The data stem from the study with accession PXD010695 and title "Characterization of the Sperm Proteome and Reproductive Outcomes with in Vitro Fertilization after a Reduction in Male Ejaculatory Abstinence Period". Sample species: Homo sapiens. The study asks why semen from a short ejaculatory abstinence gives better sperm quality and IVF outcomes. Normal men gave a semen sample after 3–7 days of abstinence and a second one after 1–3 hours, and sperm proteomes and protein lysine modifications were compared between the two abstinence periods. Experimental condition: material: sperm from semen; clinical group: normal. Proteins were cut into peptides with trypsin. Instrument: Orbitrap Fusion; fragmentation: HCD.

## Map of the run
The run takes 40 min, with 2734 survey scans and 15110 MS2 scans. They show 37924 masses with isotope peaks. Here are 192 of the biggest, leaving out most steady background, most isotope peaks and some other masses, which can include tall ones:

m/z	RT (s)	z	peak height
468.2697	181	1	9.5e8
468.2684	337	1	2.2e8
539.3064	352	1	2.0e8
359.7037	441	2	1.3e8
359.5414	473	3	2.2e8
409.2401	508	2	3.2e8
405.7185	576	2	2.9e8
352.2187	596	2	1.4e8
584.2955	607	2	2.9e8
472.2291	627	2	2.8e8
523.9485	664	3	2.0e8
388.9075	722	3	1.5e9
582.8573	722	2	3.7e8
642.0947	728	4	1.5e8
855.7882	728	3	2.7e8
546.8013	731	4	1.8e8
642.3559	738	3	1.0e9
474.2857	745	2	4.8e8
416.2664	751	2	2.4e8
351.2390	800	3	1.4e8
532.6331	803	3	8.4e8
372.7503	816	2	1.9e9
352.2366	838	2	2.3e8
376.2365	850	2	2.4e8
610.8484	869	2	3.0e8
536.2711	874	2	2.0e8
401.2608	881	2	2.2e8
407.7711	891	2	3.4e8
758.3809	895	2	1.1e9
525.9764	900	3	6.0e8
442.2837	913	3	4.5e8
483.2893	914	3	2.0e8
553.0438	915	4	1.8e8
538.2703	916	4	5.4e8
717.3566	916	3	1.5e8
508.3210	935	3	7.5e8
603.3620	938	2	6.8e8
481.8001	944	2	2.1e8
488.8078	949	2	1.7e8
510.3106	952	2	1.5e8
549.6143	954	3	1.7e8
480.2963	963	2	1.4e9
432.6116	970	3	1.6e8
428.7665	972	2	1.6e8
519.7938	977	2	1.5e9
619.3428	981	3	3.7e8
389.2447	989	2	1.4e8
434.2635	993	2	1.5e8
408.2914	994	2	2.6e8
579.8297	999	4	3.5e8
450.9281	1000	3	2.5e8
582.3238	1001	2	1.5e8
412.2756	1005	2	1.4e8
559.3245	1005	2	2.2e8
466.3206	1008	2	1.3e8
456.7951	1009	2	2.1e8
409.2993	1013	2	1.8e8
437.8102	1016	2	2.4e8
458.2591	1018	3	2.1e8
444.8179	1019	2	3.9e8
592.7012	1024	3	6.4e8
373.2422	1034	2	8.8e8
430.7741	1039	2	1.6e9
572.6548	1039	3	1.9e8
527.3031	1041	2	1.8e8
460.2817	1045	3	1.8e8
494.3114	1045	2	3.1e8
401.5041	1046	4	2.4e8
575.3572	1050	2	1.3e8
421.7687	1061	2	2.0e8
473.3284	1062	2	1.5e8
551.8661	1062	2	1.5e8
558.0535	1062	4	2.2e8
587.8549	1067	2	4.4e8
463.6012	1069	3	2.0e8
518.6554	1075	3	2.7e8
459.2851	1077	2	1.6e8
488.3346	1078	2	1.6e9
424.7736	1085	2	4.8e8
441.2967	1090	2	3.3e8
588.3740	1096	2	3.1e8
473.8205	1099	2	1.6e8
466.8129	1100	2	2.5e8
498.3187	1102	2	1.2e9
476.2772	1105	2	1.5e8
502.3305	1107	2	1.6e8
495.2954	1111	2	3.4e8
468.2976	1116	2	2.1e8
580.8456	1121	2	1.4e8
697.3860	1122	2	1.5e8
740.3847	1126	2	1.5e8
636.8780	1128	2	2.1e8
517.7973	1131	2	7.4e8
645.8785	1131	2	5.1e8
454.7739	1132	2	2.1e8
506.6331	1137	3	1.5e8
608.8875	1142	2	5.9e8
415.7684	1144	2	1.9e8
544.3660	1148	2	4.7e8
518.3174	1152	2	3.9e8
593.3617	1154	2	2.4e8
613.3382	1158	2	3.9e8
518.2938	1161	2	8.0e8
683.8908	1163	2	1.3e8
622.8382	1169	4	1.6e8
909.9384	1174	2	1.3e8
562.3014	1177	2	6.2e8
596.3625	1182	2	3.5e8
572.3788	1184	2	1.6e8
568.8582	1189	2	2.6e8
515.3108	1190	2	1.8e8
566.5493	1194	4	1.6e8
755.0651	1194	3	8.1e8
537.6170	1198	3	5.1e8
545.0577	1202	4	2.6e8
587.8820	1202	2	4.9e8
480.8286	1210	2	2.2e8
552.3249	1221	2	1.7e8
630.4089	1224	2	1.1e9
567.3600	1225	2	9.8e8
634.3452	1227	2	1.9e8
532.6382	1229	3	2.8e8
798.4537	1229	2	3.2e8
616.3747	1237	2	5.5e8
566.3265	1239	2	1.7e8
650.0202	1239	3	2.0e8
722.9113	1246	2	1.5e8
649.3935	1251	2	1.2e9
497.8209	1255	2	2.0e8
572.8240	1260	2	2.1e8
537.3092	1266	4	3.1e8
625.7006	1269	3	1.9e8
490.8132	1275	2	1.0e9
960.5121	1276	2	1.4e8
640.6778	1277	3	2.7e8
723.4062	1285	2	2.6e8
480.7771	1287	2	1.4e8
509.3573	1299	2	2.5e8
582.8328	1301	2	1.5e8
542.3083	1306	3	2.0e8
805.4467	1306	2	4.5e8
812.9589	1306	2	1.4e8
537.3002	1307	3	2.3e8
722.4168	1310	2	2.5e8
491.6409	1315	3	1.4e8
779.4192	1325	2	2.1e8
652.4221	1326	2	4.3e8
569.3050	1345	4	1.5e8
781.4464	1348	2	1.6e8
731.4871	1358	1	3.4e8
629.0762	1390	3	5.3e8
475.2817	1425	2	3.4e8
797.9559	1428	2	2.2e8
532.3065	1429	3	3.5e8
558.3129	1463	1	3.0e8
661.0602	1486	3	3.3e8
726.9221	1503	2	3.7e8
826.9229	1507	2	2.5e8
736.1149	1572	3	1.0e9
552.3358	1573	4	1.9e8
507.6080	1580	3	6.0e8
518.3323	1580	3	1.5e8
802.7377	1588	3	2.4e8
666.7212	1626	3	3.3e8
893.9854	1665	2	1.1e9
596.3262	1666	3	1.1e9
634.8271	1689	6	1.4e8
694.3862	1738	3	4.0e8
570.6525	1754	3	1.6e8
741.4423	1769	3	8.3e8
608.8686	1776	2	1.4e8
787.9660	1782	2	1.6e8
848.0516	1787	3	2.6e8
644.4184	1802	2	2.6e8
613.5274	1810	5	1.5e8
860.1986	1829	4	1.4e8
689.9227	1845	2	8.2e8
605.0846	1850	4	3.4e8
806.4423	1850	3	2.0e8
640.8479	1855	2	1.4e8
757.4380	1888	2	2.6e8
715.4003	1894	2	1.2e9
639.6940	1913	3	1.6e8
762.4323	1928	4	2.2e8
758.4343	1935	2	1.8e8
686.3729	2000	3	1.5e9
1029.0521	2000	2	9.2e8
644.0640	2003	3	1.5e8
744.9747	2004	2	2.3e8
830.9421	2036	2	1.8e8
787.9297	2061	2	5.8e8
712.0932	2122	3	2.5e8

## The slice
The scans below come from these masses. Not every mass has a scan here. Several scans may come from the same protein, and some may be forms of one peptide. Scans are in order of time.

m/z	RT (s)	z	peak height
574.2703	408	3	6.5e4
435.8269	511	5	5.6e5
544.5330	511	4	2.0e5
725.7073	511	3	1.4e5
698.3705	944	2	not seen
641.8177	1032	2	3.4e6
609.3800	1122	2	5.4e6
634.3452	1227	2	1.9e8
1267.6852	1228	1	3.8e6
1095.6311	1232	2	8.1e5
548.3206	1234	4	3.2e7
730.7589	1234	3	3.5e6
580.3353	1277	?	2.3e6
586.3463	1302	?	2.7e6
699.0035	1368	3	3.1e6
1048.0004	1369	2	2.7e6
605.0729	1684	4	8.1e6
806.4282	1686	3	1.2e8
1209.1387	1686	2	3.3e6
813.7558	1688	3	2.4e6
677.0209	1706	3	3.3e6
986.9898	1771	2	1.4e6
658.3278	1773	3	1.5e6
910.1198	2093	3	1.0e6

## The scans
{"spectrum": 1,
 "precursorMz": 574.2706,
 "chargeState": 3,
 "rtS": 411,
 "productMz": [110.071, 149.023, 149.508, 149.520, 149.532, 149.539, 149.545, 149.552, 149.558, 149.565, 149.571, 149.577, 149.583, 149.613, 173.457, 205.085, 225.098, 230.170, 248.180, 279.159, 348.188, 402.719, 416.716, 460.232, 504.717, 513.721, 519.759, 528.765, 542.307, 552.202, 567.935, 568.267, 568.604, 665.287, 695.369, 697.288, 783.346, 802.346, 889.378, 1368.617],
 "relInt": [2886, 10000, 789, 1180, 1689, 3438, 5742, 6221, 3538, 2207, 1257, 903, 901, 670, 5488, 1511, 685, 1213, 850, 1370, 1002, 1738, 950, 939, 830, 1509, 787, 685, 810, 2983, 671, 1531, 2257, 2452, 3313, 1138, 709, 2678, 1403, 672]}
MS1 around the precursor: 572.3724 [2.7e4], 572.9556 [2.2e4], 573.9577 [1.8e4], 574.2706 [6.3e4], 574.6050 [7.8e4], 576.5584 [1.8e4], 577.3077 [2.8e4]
Explained peaks: y4 (552.202) | y5 (665.287) | y6 (802.346) | y7 (889.378) | y8²⁺ (513.721) | b4 (695.369) | b4²⁺ (348.188) | b5²⁺ (416.716) | b6²⁺ (460.232) | b7²⁺ (528.765) | y8-H2O²⁺ (504.717) | b7-H2O²⁺ (519.759) | prec-H2O³⁺ (568.267) | imm(H) (110.071) | tag ion (230.170) | prec-H2O³⁺ 13C (568.604)
Proposed peptide: [TMT6plex]-VHNDHSHLGC[Carbamidomethyl]C[Carbamidomethyl]R
Assignment confidence: probable
Source protein: Spermatogenesis-associated protein 6 (SPATA6, Q9NWH7)

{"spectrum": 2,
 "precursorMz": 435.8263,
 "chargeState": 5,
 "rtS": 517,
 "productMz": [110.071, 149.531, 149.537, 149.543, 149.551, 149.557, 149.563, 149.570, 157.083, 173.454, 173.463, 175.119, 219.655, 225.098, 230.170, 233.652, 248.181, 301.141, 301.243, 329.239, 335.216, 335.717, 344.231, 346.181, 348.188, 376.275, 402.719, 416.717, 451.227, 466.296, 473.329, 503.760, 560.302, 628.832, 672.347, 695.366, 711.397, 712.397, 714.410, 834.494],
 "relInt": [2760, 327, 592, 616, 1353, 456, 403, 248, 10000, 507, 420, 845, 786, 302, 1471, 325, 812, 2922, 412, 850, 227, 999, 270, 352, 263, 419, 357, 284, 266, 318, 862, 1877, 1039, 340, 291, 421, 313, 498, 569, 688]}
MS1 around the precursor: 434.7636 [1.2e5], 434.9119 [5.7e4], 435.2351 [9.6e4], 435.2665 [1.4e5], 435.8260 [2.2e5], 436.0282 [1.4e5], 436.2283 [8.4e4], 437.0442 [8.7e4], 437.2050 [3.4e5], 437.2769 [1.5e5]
Relative to scan 1, the neutral mass is about 454.31 Da heavier. Recurring here: scan 1's b4, b4²⁺ and b5²⁺.
Explained peaks: y1 (376.275) | y2 (473.329) | y6²⁺ (503.760) | y7²⁺ (560.302) | y8²⁺ (628.832) | y9²⁺ (672.347) | b1 (329.239) | b2 (466.296) | b2²⁺ (233.652) | b4 (695.366) | b4²⁺ (348.188) | b5²⁺ (416.717) | b6-H2O²⁺ (451.227) | a1 (301.243) | imm(H) (110.071) | tag ion (230.170)
Proposed peptide: [TMT6plex]-VHNDHSHLGC[Carbamidomethyl]C[Carbamidomethyl]RPK[TMT6plex]
Assignment confidence: secure
Source protein: Spermatogenesis-associated protein 6 (SPATA6, Q9NWH7)

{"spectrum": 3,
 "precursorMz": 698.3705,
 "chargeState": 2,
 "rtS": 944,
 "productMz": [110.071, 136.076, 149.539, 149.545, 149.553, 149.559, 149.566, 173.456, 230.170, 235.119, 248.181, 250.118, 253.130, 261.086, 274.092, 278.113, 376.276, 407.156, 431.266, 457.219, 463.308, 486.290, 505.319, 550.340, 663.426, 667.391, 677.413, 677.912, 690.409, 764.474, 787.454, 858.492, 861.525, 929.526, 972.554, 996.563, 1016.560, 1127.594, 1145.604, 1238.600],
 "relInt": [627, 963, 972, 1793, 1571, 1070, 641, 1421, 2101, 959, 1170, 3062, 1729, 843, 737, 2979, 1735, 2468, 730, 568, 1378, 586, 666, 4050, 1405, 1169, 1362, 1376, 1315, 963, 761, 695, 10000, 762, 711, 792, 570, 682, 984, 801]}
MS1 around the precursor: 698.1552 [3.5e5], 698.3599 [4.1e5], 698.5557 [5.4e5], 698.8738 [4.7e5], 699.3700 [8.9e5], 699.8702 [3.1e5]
Explained peaks: y1 (376.276) | y2 (463.308) | y3 (550.340) | y4 (663.426) | y5 (764.474) | y6 (861.525) | y6²⁺ (431.266) | b2 (278.113) | b3 (407.156) | y7-NH3 (972.554) | y7-H2O²⁺ (486.290) | b2-NH3 (261.086) | a2 (250.118) | imm(Y) (136.076) | tag ion (230.170)
Proposed peptide: NYEQPTISSK[TMT6plex]
Assignment confidence: secure
Source protein: Spermatogenesis-associated protein 6 (SPATA6, Q9NWH7)

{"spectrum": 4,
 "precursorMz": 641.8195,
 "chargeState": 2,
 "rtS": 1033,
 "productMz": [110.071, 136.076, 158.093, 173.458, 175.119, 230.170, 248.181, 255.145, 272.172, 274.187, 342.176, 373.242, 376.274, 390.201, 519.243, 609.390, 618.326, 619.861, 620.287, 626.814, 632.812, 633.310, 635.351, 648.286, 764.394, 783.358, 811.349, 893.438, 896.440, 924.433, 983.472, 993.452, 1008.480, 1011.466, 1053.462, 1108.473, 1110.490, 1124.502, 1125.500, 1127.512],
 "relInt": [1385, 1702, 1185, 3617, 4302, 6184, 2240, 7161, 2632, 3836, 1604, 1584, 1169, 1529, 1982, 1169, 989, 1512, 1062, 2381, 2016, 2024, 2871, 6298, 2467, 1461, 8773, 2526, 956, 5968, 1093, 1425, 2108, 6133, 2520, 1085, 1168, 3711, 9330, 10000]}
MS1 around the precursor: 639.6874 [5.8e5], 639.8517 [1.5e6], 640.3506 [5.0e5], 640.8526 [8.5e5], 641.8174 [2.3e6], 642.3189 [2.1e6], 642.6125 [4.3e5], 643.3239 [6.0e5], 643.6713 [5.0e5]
Explained peaks: y1 (175.119) | y2 (272.172) | y5 (635.351) | y6 (764.394) | y7 (893.438) | b1 (390.201) | b2 (519.243) | b3 (648.286) | b4 (811.349) | b5 (924.433) | b6 (1011.466) | y1-NH3 (158.093) | y2-NH3 (255.145) | y3-NH3 (342.176) | y5-NH3 (618.326) | b6-H2O (993.452) | a3 (620.287) | a4 (783.358) | a5 (896.440) | a6 (983.472) | prec-H2O²⁺ (632.812) | prec-NH3²⁺ (633.310) | imm(Y) (136.076) | tag ion (230.170)
Proposed peptide: [TMT6plex]-C[Carbamidomethyl]EEYLSPR
Assignment confidence: secure
Source protein: Spermatogenesis-associated protein 6 (SPATA6, Q9NWH7)

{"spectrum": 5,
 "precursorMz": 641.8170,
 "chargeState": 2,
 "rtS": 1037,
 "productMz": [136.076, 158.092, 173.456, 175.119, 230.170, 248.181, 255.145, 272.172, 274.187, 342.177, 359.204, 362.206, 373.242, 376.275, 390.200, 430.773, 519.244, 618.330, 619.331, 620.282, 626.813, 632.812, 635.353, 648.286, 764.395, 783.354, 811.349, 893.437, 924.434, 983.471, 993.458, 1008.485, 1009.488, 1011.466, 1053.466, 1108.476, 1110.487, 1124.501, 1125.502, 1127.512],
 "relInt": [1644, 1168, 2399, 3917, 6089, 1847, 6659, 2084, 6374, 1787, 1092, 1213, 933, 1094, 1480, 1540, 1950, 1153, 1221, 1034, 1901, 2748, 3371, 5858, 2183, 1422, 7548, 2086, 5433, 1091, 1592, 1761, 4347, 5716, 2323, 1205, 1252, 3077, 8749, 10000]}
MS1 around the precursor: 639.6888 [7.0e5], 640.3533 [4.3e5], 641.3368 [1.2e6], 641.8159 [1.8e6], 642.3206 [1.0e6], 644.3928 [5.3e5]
The same precursor as scan 4 and at about the same time. The peaks in common include that scan's b4, b5, b6, y1, y2, y5, y6 and y7.
Explained peaks: y1 (175.119) | y2 (272.172) | y3 (359.204) | y5 (635.353) | y6 (764.395) | y7 (893.437) | b1 (390.200) | b2 (519.244) | b3 (648.286) | b4 (811.349) | b5 (924.434) | b6 (1011.466) | y1-NH3 (158.092) | y2-NH3 (255.145) | y3-NH3 (342.177) | y5-NH3 (618.330) | b6-H2O (993.458) | a1 (362.206) | a4 (783.354) | a6 (983.471) | prec-H2O²⁺ (632.812) | imm(Y) (136.076) | tag ion (230.170)
Proposed peptide: [TMT6plex]-C[Carbamidomethyl]EEYLSPR
Assignment confidence: secure
Source protein: Spermatogenesis-associated protein 6 (SPATA6, Q9NWH7)

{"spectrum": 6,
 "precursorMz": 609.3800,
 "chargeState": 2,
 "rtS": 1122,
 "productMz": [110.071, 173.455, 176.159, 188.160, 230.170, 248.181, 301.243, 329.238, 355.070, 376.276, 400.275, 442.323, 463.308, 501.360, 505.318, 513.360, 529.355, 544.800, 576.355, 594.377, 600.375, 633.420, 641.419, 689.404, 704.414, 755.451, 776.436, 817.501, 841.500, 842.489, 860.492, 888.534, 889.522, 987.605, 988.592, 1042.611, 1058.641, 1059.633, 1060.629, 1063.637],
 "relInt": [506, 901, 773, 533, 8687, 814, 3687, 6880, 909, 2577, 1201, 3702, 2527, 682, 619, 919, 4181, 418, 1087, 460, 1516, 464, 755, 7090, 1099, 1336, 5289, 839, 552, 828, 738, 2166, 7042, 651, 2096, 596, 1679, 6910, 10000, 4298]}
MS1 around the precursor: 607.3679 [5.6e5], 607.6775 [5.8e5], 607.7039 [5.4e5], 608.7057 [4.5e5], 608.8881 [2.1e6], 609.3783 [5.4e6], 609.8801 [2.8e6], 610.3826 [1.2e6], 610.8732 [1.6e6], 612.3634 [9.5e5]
Explained peaks: y1 (376.276) | y2 (463.308) | y4 (689.404) | y5 (776.436) | y6 (889.522) | b1 (329.238) | b2 (442.323) | b3 (529.355) | b5 (755.451) | b6 (842.489) | a1 (301.243) | a3 (501.360) | prec-H2O²⁺ (600.375) | tag ion (230.170)
Proposed peptide: [TMT6plex]-VLSPESK[TMT6plex]
Assignment confidence: secure
Source protein: 3-phosphoinositide-dependent protein kinase 1 (PDPK1, O15530) (or a close relative)
Probable co-eluting peptide: [TMT6plex]-VALQAEK[TMT6plex]/2 at m/z 608.89, with b2 (400.275) | y2 (505.318) | b3 (513.360) | y3 (576.355) | b4 (641.419) | y4 (704.414) | y5 (817.501) | b6 (841.500) | y6 (888.534)

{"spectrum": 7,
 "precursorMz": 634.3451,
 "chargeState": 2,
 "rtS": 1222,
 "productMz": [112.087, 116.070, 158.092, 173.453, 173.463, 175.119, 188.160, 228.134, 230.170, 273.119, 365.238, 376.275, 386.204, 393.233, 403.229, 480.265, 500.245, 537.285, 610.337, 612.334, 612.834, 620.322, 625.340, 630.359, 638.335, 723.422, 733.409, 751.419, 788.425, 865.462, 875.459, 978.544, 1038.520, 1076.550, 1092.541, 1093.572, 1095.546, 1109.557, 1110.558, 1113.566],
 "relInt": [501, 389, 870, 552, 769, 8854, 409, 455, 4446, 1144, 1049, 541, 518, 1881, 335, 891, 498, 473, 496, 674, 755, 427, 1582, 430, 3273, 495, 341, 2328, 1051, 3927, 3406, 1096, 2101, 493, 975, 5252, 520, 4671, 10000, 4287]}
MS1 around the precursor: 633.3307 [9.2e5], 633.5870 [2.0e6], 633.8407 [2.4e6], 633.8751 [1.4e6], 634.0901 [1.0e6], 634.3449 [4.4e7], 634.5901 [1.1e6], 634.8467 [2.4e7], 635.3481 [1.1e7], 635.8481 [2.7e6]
Explained peaks: y1 (175.119) | y3 (403.229) | y5 (630.359) | y7 (788.425) | y8 (875.459) | b1 (393.233) | b2 (480.265) | b3 (537.285) | b4 (638.335) | b5 (751.419) | b6 (865.462) | b7 (978.544) | b8 (1093.572) | y1-NH3 (158.092) | y2-NH3 (273.119) | y3-NH3 (386.204) | y4-NH3 (500.245) | b4-H2O (620.322) | b5-H2O (733.409) | b8-NH3 (1076.550) | a1 (365.238) | a4 (610.337) | a5 (723.422) | prec-H2O²⁺ (625.340) | int(LN) (228.134) | imm(R-NH3) (112.087) | tag ion (230.170)
Proposed peptide: [TMT6plex]-YSGTLNLDR
Assignment confidence: secure
Source protein: Fatty acid synthase (FASN, P49327)

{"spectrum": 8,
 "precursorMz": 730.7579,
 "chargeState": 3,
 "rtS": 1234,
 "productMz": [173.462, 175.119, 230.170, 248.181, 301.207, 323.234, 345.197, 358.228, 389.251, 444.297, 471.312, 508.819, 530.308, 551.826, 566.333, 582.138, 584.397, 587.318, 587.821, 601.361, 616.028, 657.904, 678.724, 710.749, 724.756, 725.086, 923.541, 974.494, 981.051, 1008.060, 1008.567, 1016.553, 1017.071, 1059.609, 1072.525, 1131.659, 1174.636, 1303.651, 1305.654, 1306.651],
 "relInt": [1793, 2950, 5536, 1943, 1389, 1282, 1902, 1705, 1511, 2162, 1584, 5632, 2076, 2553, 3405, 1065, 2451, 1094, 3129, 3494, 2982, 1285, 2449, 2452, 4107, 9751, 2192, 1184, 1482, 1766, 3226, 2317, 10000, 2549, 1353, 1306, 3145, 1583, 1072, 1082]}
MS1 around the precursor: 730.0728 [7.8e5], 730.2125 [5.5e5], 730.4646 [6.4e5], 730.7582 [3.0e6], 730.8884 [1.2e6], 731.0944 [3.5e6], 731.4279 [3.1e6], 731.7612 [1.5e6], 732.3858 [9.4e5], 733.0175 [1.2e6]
Explained peaks: y1 (175.119) | y3²⁺ (323.234) | y5²⁺ (444.297) | y6²⁺ (508.819) | y7 (1131.659) | y7²⁺ (566.333) | y11²⁺ (923.541) | y11³⁺ (616.028) | b1 (345.197) | b3 (587.318) | b5 (1059.609) | b5²⁺ (530.308) | b6 (1174.636) | b6²⁺ (587.821) | prec-H2O³⁺ (724.756) | prec-NH3³⁺ (725.086) | tag ion (230.170)
Proposed peptide: [TMT6plex]-DLEK[TMT6plex]DDELELK[TMT6plex]R
Assignment confidence: secure
Source protein: Spermatogenesis-associated protein 6 (SPATA6, Q9NWH7)

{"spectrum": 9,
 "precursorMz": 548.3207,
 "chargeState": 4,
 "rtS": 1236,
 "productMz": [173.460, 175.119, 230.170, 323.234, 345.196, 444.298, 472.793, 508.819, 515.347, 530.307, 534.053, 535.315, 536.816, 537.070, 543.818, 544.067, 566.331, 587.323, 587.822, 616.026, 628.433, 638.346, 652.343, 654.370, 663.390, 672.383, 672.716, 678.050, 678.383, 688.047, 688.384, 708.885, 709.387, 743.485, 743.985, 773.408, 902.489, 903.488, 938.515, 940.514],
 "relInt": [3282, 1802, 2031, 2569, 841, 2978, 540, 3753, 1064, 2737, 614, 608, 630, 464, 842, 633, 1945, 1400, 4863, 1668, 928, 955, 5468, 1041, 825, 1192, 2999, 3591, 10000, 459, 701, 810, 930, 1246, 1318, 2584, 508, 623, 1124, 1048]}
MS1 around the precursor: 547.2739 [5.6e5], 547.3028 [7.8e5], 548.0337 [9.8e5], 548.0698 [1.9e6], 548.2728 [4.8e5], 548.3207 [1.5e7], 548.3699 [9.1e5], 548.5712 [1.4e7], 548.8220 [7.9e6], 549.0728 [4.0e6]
The same neutral mass as scan 8, in a different charge state and at about the same time. The peaks in common include scan 8's b5²⁺, b6²⁺, y1, y3²⁺, y5²⁺, y6²⁺, y7²⁺ and y11³⁺.
Explained peaks: y1 (175.119) | y3²⁺ (323.234) | y5²⁺ (444.298) | y6²⁺ (508.819) | y7²⁺ (566.331) | y9³⁺ (535.315) | y11³⁺ (616.026) | b1 (345.196) | b3 (587.323) | b4²⁺ (472.793) | b5²⁺ (530.307) | b6²⁺ (587.822) | b7²⁺ (652.343) | b8²⁺ (708.885) | b9²⁺ (773.408) | b11³⁺ (672.716) | y2-NH3 (515.347) | y3-NH3 (628.433) | prec-H2O⁴⁺ (543.818) | prec-NH3⁴⁺ (544.067) | tag ion (230.170) | b8²⁺ 13C (709.387)
Proposed peptide: [TMT6plex]-DLEK[TMT6plex]DDELELK[TMT6plex]R
Assignment confidence: secure
Source protein: Spermatogenesis-associated protein 6 (SPATA6, Q9NWH7)

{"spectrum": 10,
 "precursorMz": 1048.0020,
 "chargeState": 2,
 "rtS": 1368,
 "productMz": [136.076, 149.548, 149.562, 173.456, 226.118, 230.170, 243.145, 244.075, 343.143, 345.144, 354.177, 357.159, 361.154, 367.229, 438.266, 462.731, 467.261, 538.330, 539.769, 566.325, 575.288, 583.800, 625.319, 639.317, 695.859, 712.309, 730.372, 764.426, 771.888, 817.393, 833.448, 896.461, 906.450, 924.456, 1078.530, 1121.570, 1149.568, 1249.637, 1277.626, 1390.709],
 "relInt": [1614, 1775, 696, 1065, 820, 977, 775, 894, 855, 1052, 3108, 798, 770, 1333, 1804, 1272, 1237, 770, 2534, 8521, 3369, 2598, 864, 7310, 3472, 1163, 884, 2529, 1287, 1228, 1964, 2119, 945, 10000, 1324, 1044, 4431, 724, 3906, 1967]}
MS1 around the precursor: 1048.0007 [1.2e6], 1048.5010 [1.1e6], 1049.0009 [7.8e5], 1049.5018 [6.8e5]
Explained peaks: y2 (345.144) | b1 (367.229) | b2 (438.266) | b3 (566.325) | b5 (764.426) | b6 (924.456) | b8 (1078.530) | b8²⁺ (539.769) | b9 (1149.568) | b9²⁺ (575.288) | b10 (1277.626) | b10²⁺ (639.317) | b11 (1390.709) | b11²⁺ (695.859) | b6-H2O (906.450) | b13-H2O²⁺ (817.393) | a3 (538.330) | a6 (896.461) | a9 (1121.570) | a10 (1249.637) | int(QP) (226.118) | int(C[Carbamidomethyl]TV-H2O) (343.143) | int(PGAQ) (354.177) | int(C[Carbamidomethyl]TV) (361.154) | int(PGAQL) (467.261) | imm(Y) (136.076) | tag ion (230.170)
Proposed peptide: [TMT6plex]-HAQPTC[Carbamidomethyl]PGAQLC[Carbamidomethyl]TVYY
Assignment confidence: secure
Source protein: Fatty acid synthase (FASN, P49327)

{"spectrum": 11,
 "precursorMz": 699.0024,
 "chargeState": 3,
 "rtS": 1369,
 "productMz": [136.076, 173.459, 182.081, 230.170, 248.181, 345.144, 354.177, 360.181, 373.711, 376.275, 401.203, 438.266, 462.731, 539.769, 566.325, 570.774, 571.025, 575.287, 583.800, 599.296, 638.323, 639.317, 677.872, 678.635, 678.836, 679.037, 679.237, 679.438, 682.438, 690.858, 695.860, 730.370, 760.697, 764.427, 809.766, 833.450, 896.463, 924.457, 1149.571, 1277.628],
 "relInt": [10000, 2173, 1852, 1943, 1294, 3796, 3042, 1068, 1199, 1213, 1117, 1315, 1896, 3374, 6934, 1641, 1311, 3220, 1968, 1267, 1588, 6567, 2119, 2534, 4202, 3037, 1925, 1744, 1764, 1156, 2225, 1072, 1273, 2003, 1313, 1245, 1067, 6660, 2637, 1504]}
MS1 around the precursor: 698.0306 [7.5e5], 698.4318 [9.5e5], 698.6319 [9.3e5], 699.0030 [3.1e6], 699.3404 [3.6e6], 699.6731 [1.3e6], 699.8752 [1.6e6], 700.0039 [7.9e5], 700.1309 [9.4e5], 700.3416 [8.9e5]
Same neutral mass as scan 10, in a different charge state and at about the same time. Shared peaks include scan 10's b6, b8²⁺, b9, b9²⁺, b10, b10²⁺, b11²⁺ and y2.
Explained peaks: y1 (182.081) | y2 (345.144) | b2 (438.266) | b3 (566.325) | b5 (764.427) | b6 (924.457) | b6²⁺ (462.731) | b8²⁺ (539.769) | b9 (1149.571) | b9²⁺ (575.287) | b10 (1277.628) | b10²⁺ (639.317) | b11²⁺ (695.860) | b5-H2O²⁺ (373.711) | a6 (896.463) | int(PGAQ) (354.177) | imm(Y) (136.076) | tag ion (230.170)
Proposed peptide: [TMT6plex]-HAQPTC[Carbamidomethyl]PGAQLC[Carbamidomethyl]TVYY
Assignment confidence: secure
Source protein: Fatty acid synthase (FASN, P49327)

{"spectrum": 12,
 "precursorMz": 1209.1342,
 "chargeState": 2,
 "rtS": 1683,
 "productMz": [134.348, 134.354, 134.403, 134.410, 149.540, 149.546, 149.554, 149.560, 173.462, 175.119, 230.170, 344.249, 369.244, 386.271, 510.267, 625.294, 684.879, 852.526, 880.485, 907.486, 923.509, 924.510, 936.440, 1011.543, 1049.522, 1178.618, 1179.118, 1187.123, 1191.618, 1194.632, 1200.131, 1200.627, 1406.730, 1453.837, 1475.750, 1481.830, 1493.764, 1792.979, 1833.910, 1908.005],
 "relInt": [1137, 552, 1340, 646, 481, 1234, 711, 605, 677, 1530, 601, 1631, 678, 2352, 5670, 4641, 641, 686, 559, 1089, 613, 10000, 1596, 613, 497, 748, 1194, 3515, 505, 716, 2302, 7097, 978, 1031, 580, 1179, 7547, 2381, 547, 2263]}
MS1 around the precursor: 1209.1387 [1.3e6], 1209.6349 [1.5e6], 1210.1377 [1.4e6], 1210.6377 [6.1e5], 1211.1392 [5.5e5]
Explained peaks: y1 (175.119) | y4 (510.267) | y5 (625.294) | y8 (936.440) | y9 (1049.522) | y12 (1406.730) | y13 (1493.764) | y16 (1833.910) | b1 (386.271) | b6 (924.510) | b7 (1011.543) | b10²⁺ (684.879) | b11 (1481.830) | b14 (1792.979) | b15 (1908.005) | y13-H2O (1475.750) | b6-NH3 (907.486) | a11 (1453.837) | prec-H2O²⁺ (1200.131) | prec-NH3²⁺ (1200.627) | tag ion (230.170)
Proposed peptide: [TMT6plex]-RPTPQDSPIFLPVDDTSFR
Assignment confidence: secure
Source protein: Fatty acid synthase (FASN, P49327)

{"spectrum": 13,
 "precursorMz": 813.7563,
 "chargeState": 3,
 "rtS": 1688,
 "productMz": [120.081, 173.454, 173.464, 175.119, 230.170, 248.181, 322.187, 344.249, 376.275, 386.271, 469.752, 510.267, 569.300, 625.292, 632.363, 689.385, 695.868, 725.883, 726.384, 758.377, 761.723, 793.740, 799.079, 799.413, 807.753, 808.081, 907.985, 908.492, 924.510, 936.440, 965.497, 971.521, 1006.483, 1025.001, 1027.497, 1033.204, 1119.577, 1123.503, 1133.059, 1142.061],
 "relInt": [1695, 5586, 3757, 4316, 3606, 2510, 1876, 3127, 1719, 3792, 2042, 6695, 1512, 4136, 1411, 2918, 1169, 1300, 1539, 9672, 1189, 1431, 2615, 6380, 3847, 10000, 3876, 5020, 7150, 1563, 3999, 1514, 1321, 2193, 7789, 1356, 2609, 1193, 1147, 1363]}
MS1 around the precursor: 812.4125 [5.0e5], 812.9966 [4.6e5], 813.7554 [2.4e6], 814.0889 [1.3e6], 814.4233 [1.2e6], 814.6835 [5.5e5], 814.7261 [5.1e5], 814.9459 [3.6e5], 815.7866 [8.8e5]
Explained peaks: nothing assigned
Proposed peptide: unknown

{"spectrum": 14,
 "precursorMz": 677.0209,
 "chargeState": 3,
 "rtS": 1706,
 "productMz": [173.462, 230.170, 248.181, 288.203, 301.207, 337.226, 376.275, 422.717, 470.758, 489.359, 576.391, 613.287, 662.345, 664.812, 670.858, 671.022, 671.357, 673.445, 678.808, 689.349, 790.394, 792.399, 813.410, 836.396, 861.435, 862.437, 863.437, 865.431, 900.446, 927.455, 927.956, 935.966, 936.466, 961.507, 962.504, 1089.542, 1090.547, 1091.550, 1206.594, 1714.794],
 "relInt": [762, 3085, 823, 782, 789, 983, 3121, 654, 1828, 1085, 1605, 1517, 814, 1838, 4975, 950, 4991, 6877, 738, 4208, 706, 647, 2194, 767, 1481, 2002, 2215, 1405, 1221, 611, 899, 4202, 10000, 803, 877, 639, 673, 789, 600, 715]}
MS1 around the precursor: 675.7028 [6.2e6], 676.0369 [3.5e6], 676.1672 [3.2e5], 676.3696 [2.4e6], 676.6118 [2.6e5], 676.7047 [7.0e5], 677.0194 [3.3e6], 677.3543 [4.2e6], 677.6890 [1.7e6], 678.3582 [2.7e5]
Explained peaks: nothing assigned
Proposed peptide: no reliable match

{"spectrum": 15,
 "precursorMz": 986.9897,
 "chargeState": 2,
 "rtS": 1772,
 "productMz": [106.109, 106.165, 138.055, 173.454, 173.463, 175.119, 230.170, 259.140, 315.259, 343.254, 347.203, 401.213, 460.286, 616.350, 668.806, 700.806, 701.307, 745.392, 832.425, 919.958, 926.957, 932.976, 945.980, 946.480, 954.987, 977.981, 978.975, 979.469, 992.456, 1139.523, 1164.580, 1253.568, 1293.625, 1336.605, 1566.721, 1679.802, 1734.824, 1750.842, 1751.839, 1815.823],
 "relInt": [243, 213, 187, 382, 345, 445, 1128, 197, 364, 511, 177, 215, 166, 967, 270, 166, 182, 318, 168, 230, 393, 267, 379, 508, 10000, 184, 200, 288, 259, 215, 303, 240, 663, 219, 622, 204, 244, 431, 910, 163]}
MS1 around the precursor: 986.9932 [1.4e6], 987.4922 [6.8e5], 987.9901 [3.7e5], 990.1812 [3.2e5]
Explained peaks: y1 (175.119) | y3 (347.203) | y4 (460.286) | b1 (343.254) | b4 (616.350) | b5 (745.392) | b6 (832.425) | b7 (992.456) | b8 (1139.523) | b9 (1253.568) | y2-NH3 (259.140) | y10-CH4SO (1164.580) | y11-CH4SO (1293.625) | y14-CH4SO (1566.721) | b10-CH4SO (1336.605) | b13-H2O (1679.802) | a1 (315.259) | prec-CH4SO²⁺ (954.987) | prec-H2O²⁺ (977.981) | tag ion (230.170)
Proposed peptide: [TMT6plex]-LGTDESC[Carbamidomethyl]FNM[Oxidation]ILATR
Assignment confidence: secure
Source protein: Annexin A7 (ANXA7, P20073)

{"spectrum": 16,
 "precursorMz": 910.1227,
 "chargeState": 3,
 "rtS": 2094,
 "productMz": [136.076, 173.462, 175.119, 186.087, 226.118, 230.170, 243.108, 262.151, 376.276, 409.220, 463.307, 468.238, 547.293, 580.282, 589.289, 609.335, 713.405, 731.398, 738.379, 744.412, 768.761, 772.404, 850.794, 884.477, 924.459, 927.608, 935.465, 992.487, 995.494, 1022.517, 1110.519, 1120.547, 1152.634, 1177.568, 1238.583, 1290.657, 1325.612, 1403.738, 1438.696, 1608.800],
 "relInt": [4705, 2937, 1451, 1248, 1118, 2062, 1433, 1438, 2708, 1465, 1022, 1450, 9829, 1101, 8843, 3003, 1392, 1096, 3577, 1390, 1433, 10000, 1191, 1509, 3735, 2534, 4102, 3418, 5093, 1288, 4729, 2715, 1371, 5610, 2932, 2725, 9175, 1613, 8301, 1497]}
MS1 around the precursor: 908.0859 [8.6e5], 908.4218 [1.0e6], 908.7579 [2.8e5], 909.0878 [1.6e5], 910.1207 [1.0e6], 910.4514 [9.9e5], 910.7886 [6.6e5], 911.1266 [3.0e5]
Explained peaks: y1 (175.119) | y2 (262.151) | y3 (409.220) | y5 (609.335) | y6 (738.379) | y7 (924.459) | y8 (995.494) | y9 (1110.519) | y10 (1238.583) | y11 (1325.612) | y12 (1438.696) | y14 (1608.800) | b3 (547.293) | b5 (772.404) | b6 (935.465) | b7 (992.487) | b8 (1120.547) | b9 (1177.568) | b10 (1290.657) | b11 (1403.738) | a5 (744.412) | int(GQ) (186.087) | int(PQ) (226.118) | int(GQG) (243.108) | imm(Y) (136.076) | tag ion (230.170)
Proposed peptide: [TMT6plex]-STEPQYGQGILSQDAWESLFSR
Assignment confidence: secure
Source protein: Fatty acid synthase (FASN, P49327)

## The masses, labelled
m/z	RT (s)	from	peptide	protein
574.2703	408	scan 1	[TMT6plex]-VHNDHSHLGC[Carbamidomethyl]C[Carbamidomethyl]R	SPATA6
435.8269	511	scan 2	[TMT6plex]-VHNDHSHLGC[Carbamidomethyl]C[Carbamidomethyl]RPK[TMT6plex]	SPATA6
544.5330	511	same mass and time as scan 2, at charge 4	[TMT6plex]-VHNDHSHLGC[Carbamidomethyl]C[Carbamidomethyl]RPK[TMT6plex]	SPATA6
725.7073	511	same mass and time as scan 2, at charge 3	[TMT6plex]-VHNDHSHLGC[Carbamidomethyl]C[Carbamidomethyl]RPK[TMT6plex]	SPATA6
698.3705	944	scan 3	NYEQPTISSK[TMT6plex]	SPATA6
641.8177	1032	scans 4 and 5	[TMT6plex]-C[Carbamidomethyl]EEYLSPR	SPATA6
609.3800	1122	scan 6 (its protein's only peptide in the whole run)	[TMT6plex]-VLSPESK[TMT6plex]	PDPK1 (or a close relative) (rests on one peptide)
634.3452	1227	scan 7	[TMT6plex]-YSGTLNLDR	FASN
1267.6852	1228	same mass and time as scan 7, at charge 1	[TMT6plex]-YSGTLNLDR	FASN
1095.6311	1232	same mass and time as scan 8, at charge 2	[TMT6plex]-DLEK[TMT6plex]DDELELK[TMT6plex]R	SPATA6
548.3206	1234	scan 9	[TMT6plex]-DLEK[TMT6plex]DDELELK[TMT6plex]R	SPATA6
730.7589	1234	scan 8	[TMT6plex]-DLEK[TMT6plex]DDELELK[TMT6plex]R	SPATA6
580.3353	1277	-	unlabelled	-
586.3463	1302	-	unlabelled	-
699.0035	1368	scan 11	[TMT6plex]-HAQPTC[Carbamidomethyl]PGAQLC[Carbamidomethyl]TVYY	FASN
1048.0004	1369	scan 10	[TMT6plex]-HAQPTC[Carbamidomethyl]PGAQLC[Carbamidomethyl]TVYY	FASN
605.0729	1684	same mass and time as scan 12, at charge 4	[TMT6plex]-RPTPQDSPIFLPVDDTSFR	FASN
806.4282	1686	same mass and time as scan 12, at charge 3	[TMT6plex]-RPTPQDSPIFLPVDDTSFR	FASN
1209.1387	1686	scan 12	[TMT6plex]-RPTPQDSPIFLPVDDTSFR	FASN
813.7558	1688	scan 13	unlabelled	-
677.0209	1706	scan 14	unlabelled	-
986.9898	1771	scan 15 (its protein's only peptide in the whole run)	[TMT6plex]-LGTDESC[Carbamidomethyl]FNM[Oxidation]ILATR	ANXA7 (rests on one peptide)
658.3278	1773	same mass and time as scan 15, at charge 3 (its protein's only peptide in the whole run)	[TMT6plex]-LGTDESC[Carbamidomethyl]FNM[Oxidation]ILATR	ANXA7 (rests on one peptide)
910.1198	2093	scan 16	[TMT6plex]-STEPQYGQGILSQDAWESLFSR	FASN

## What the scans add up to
- Scans 1, 2, 3, 4, 5, 8 and 9: 5 peptides of Spermatogenesis-associated protein 6 (SPATA6, Q9NWH7). These scans cover residues 205-214, 287-300, 320-327 and 402-413 of its 488 residues.
- Scans 7, 10, 11, 12 and 16: 4 peptides of Fatty acid synthase (FASN, P49327). These scans cover residues 1362-1383, 1405-1423, 1553-1568 and 1996-2004 of its 2511 residues.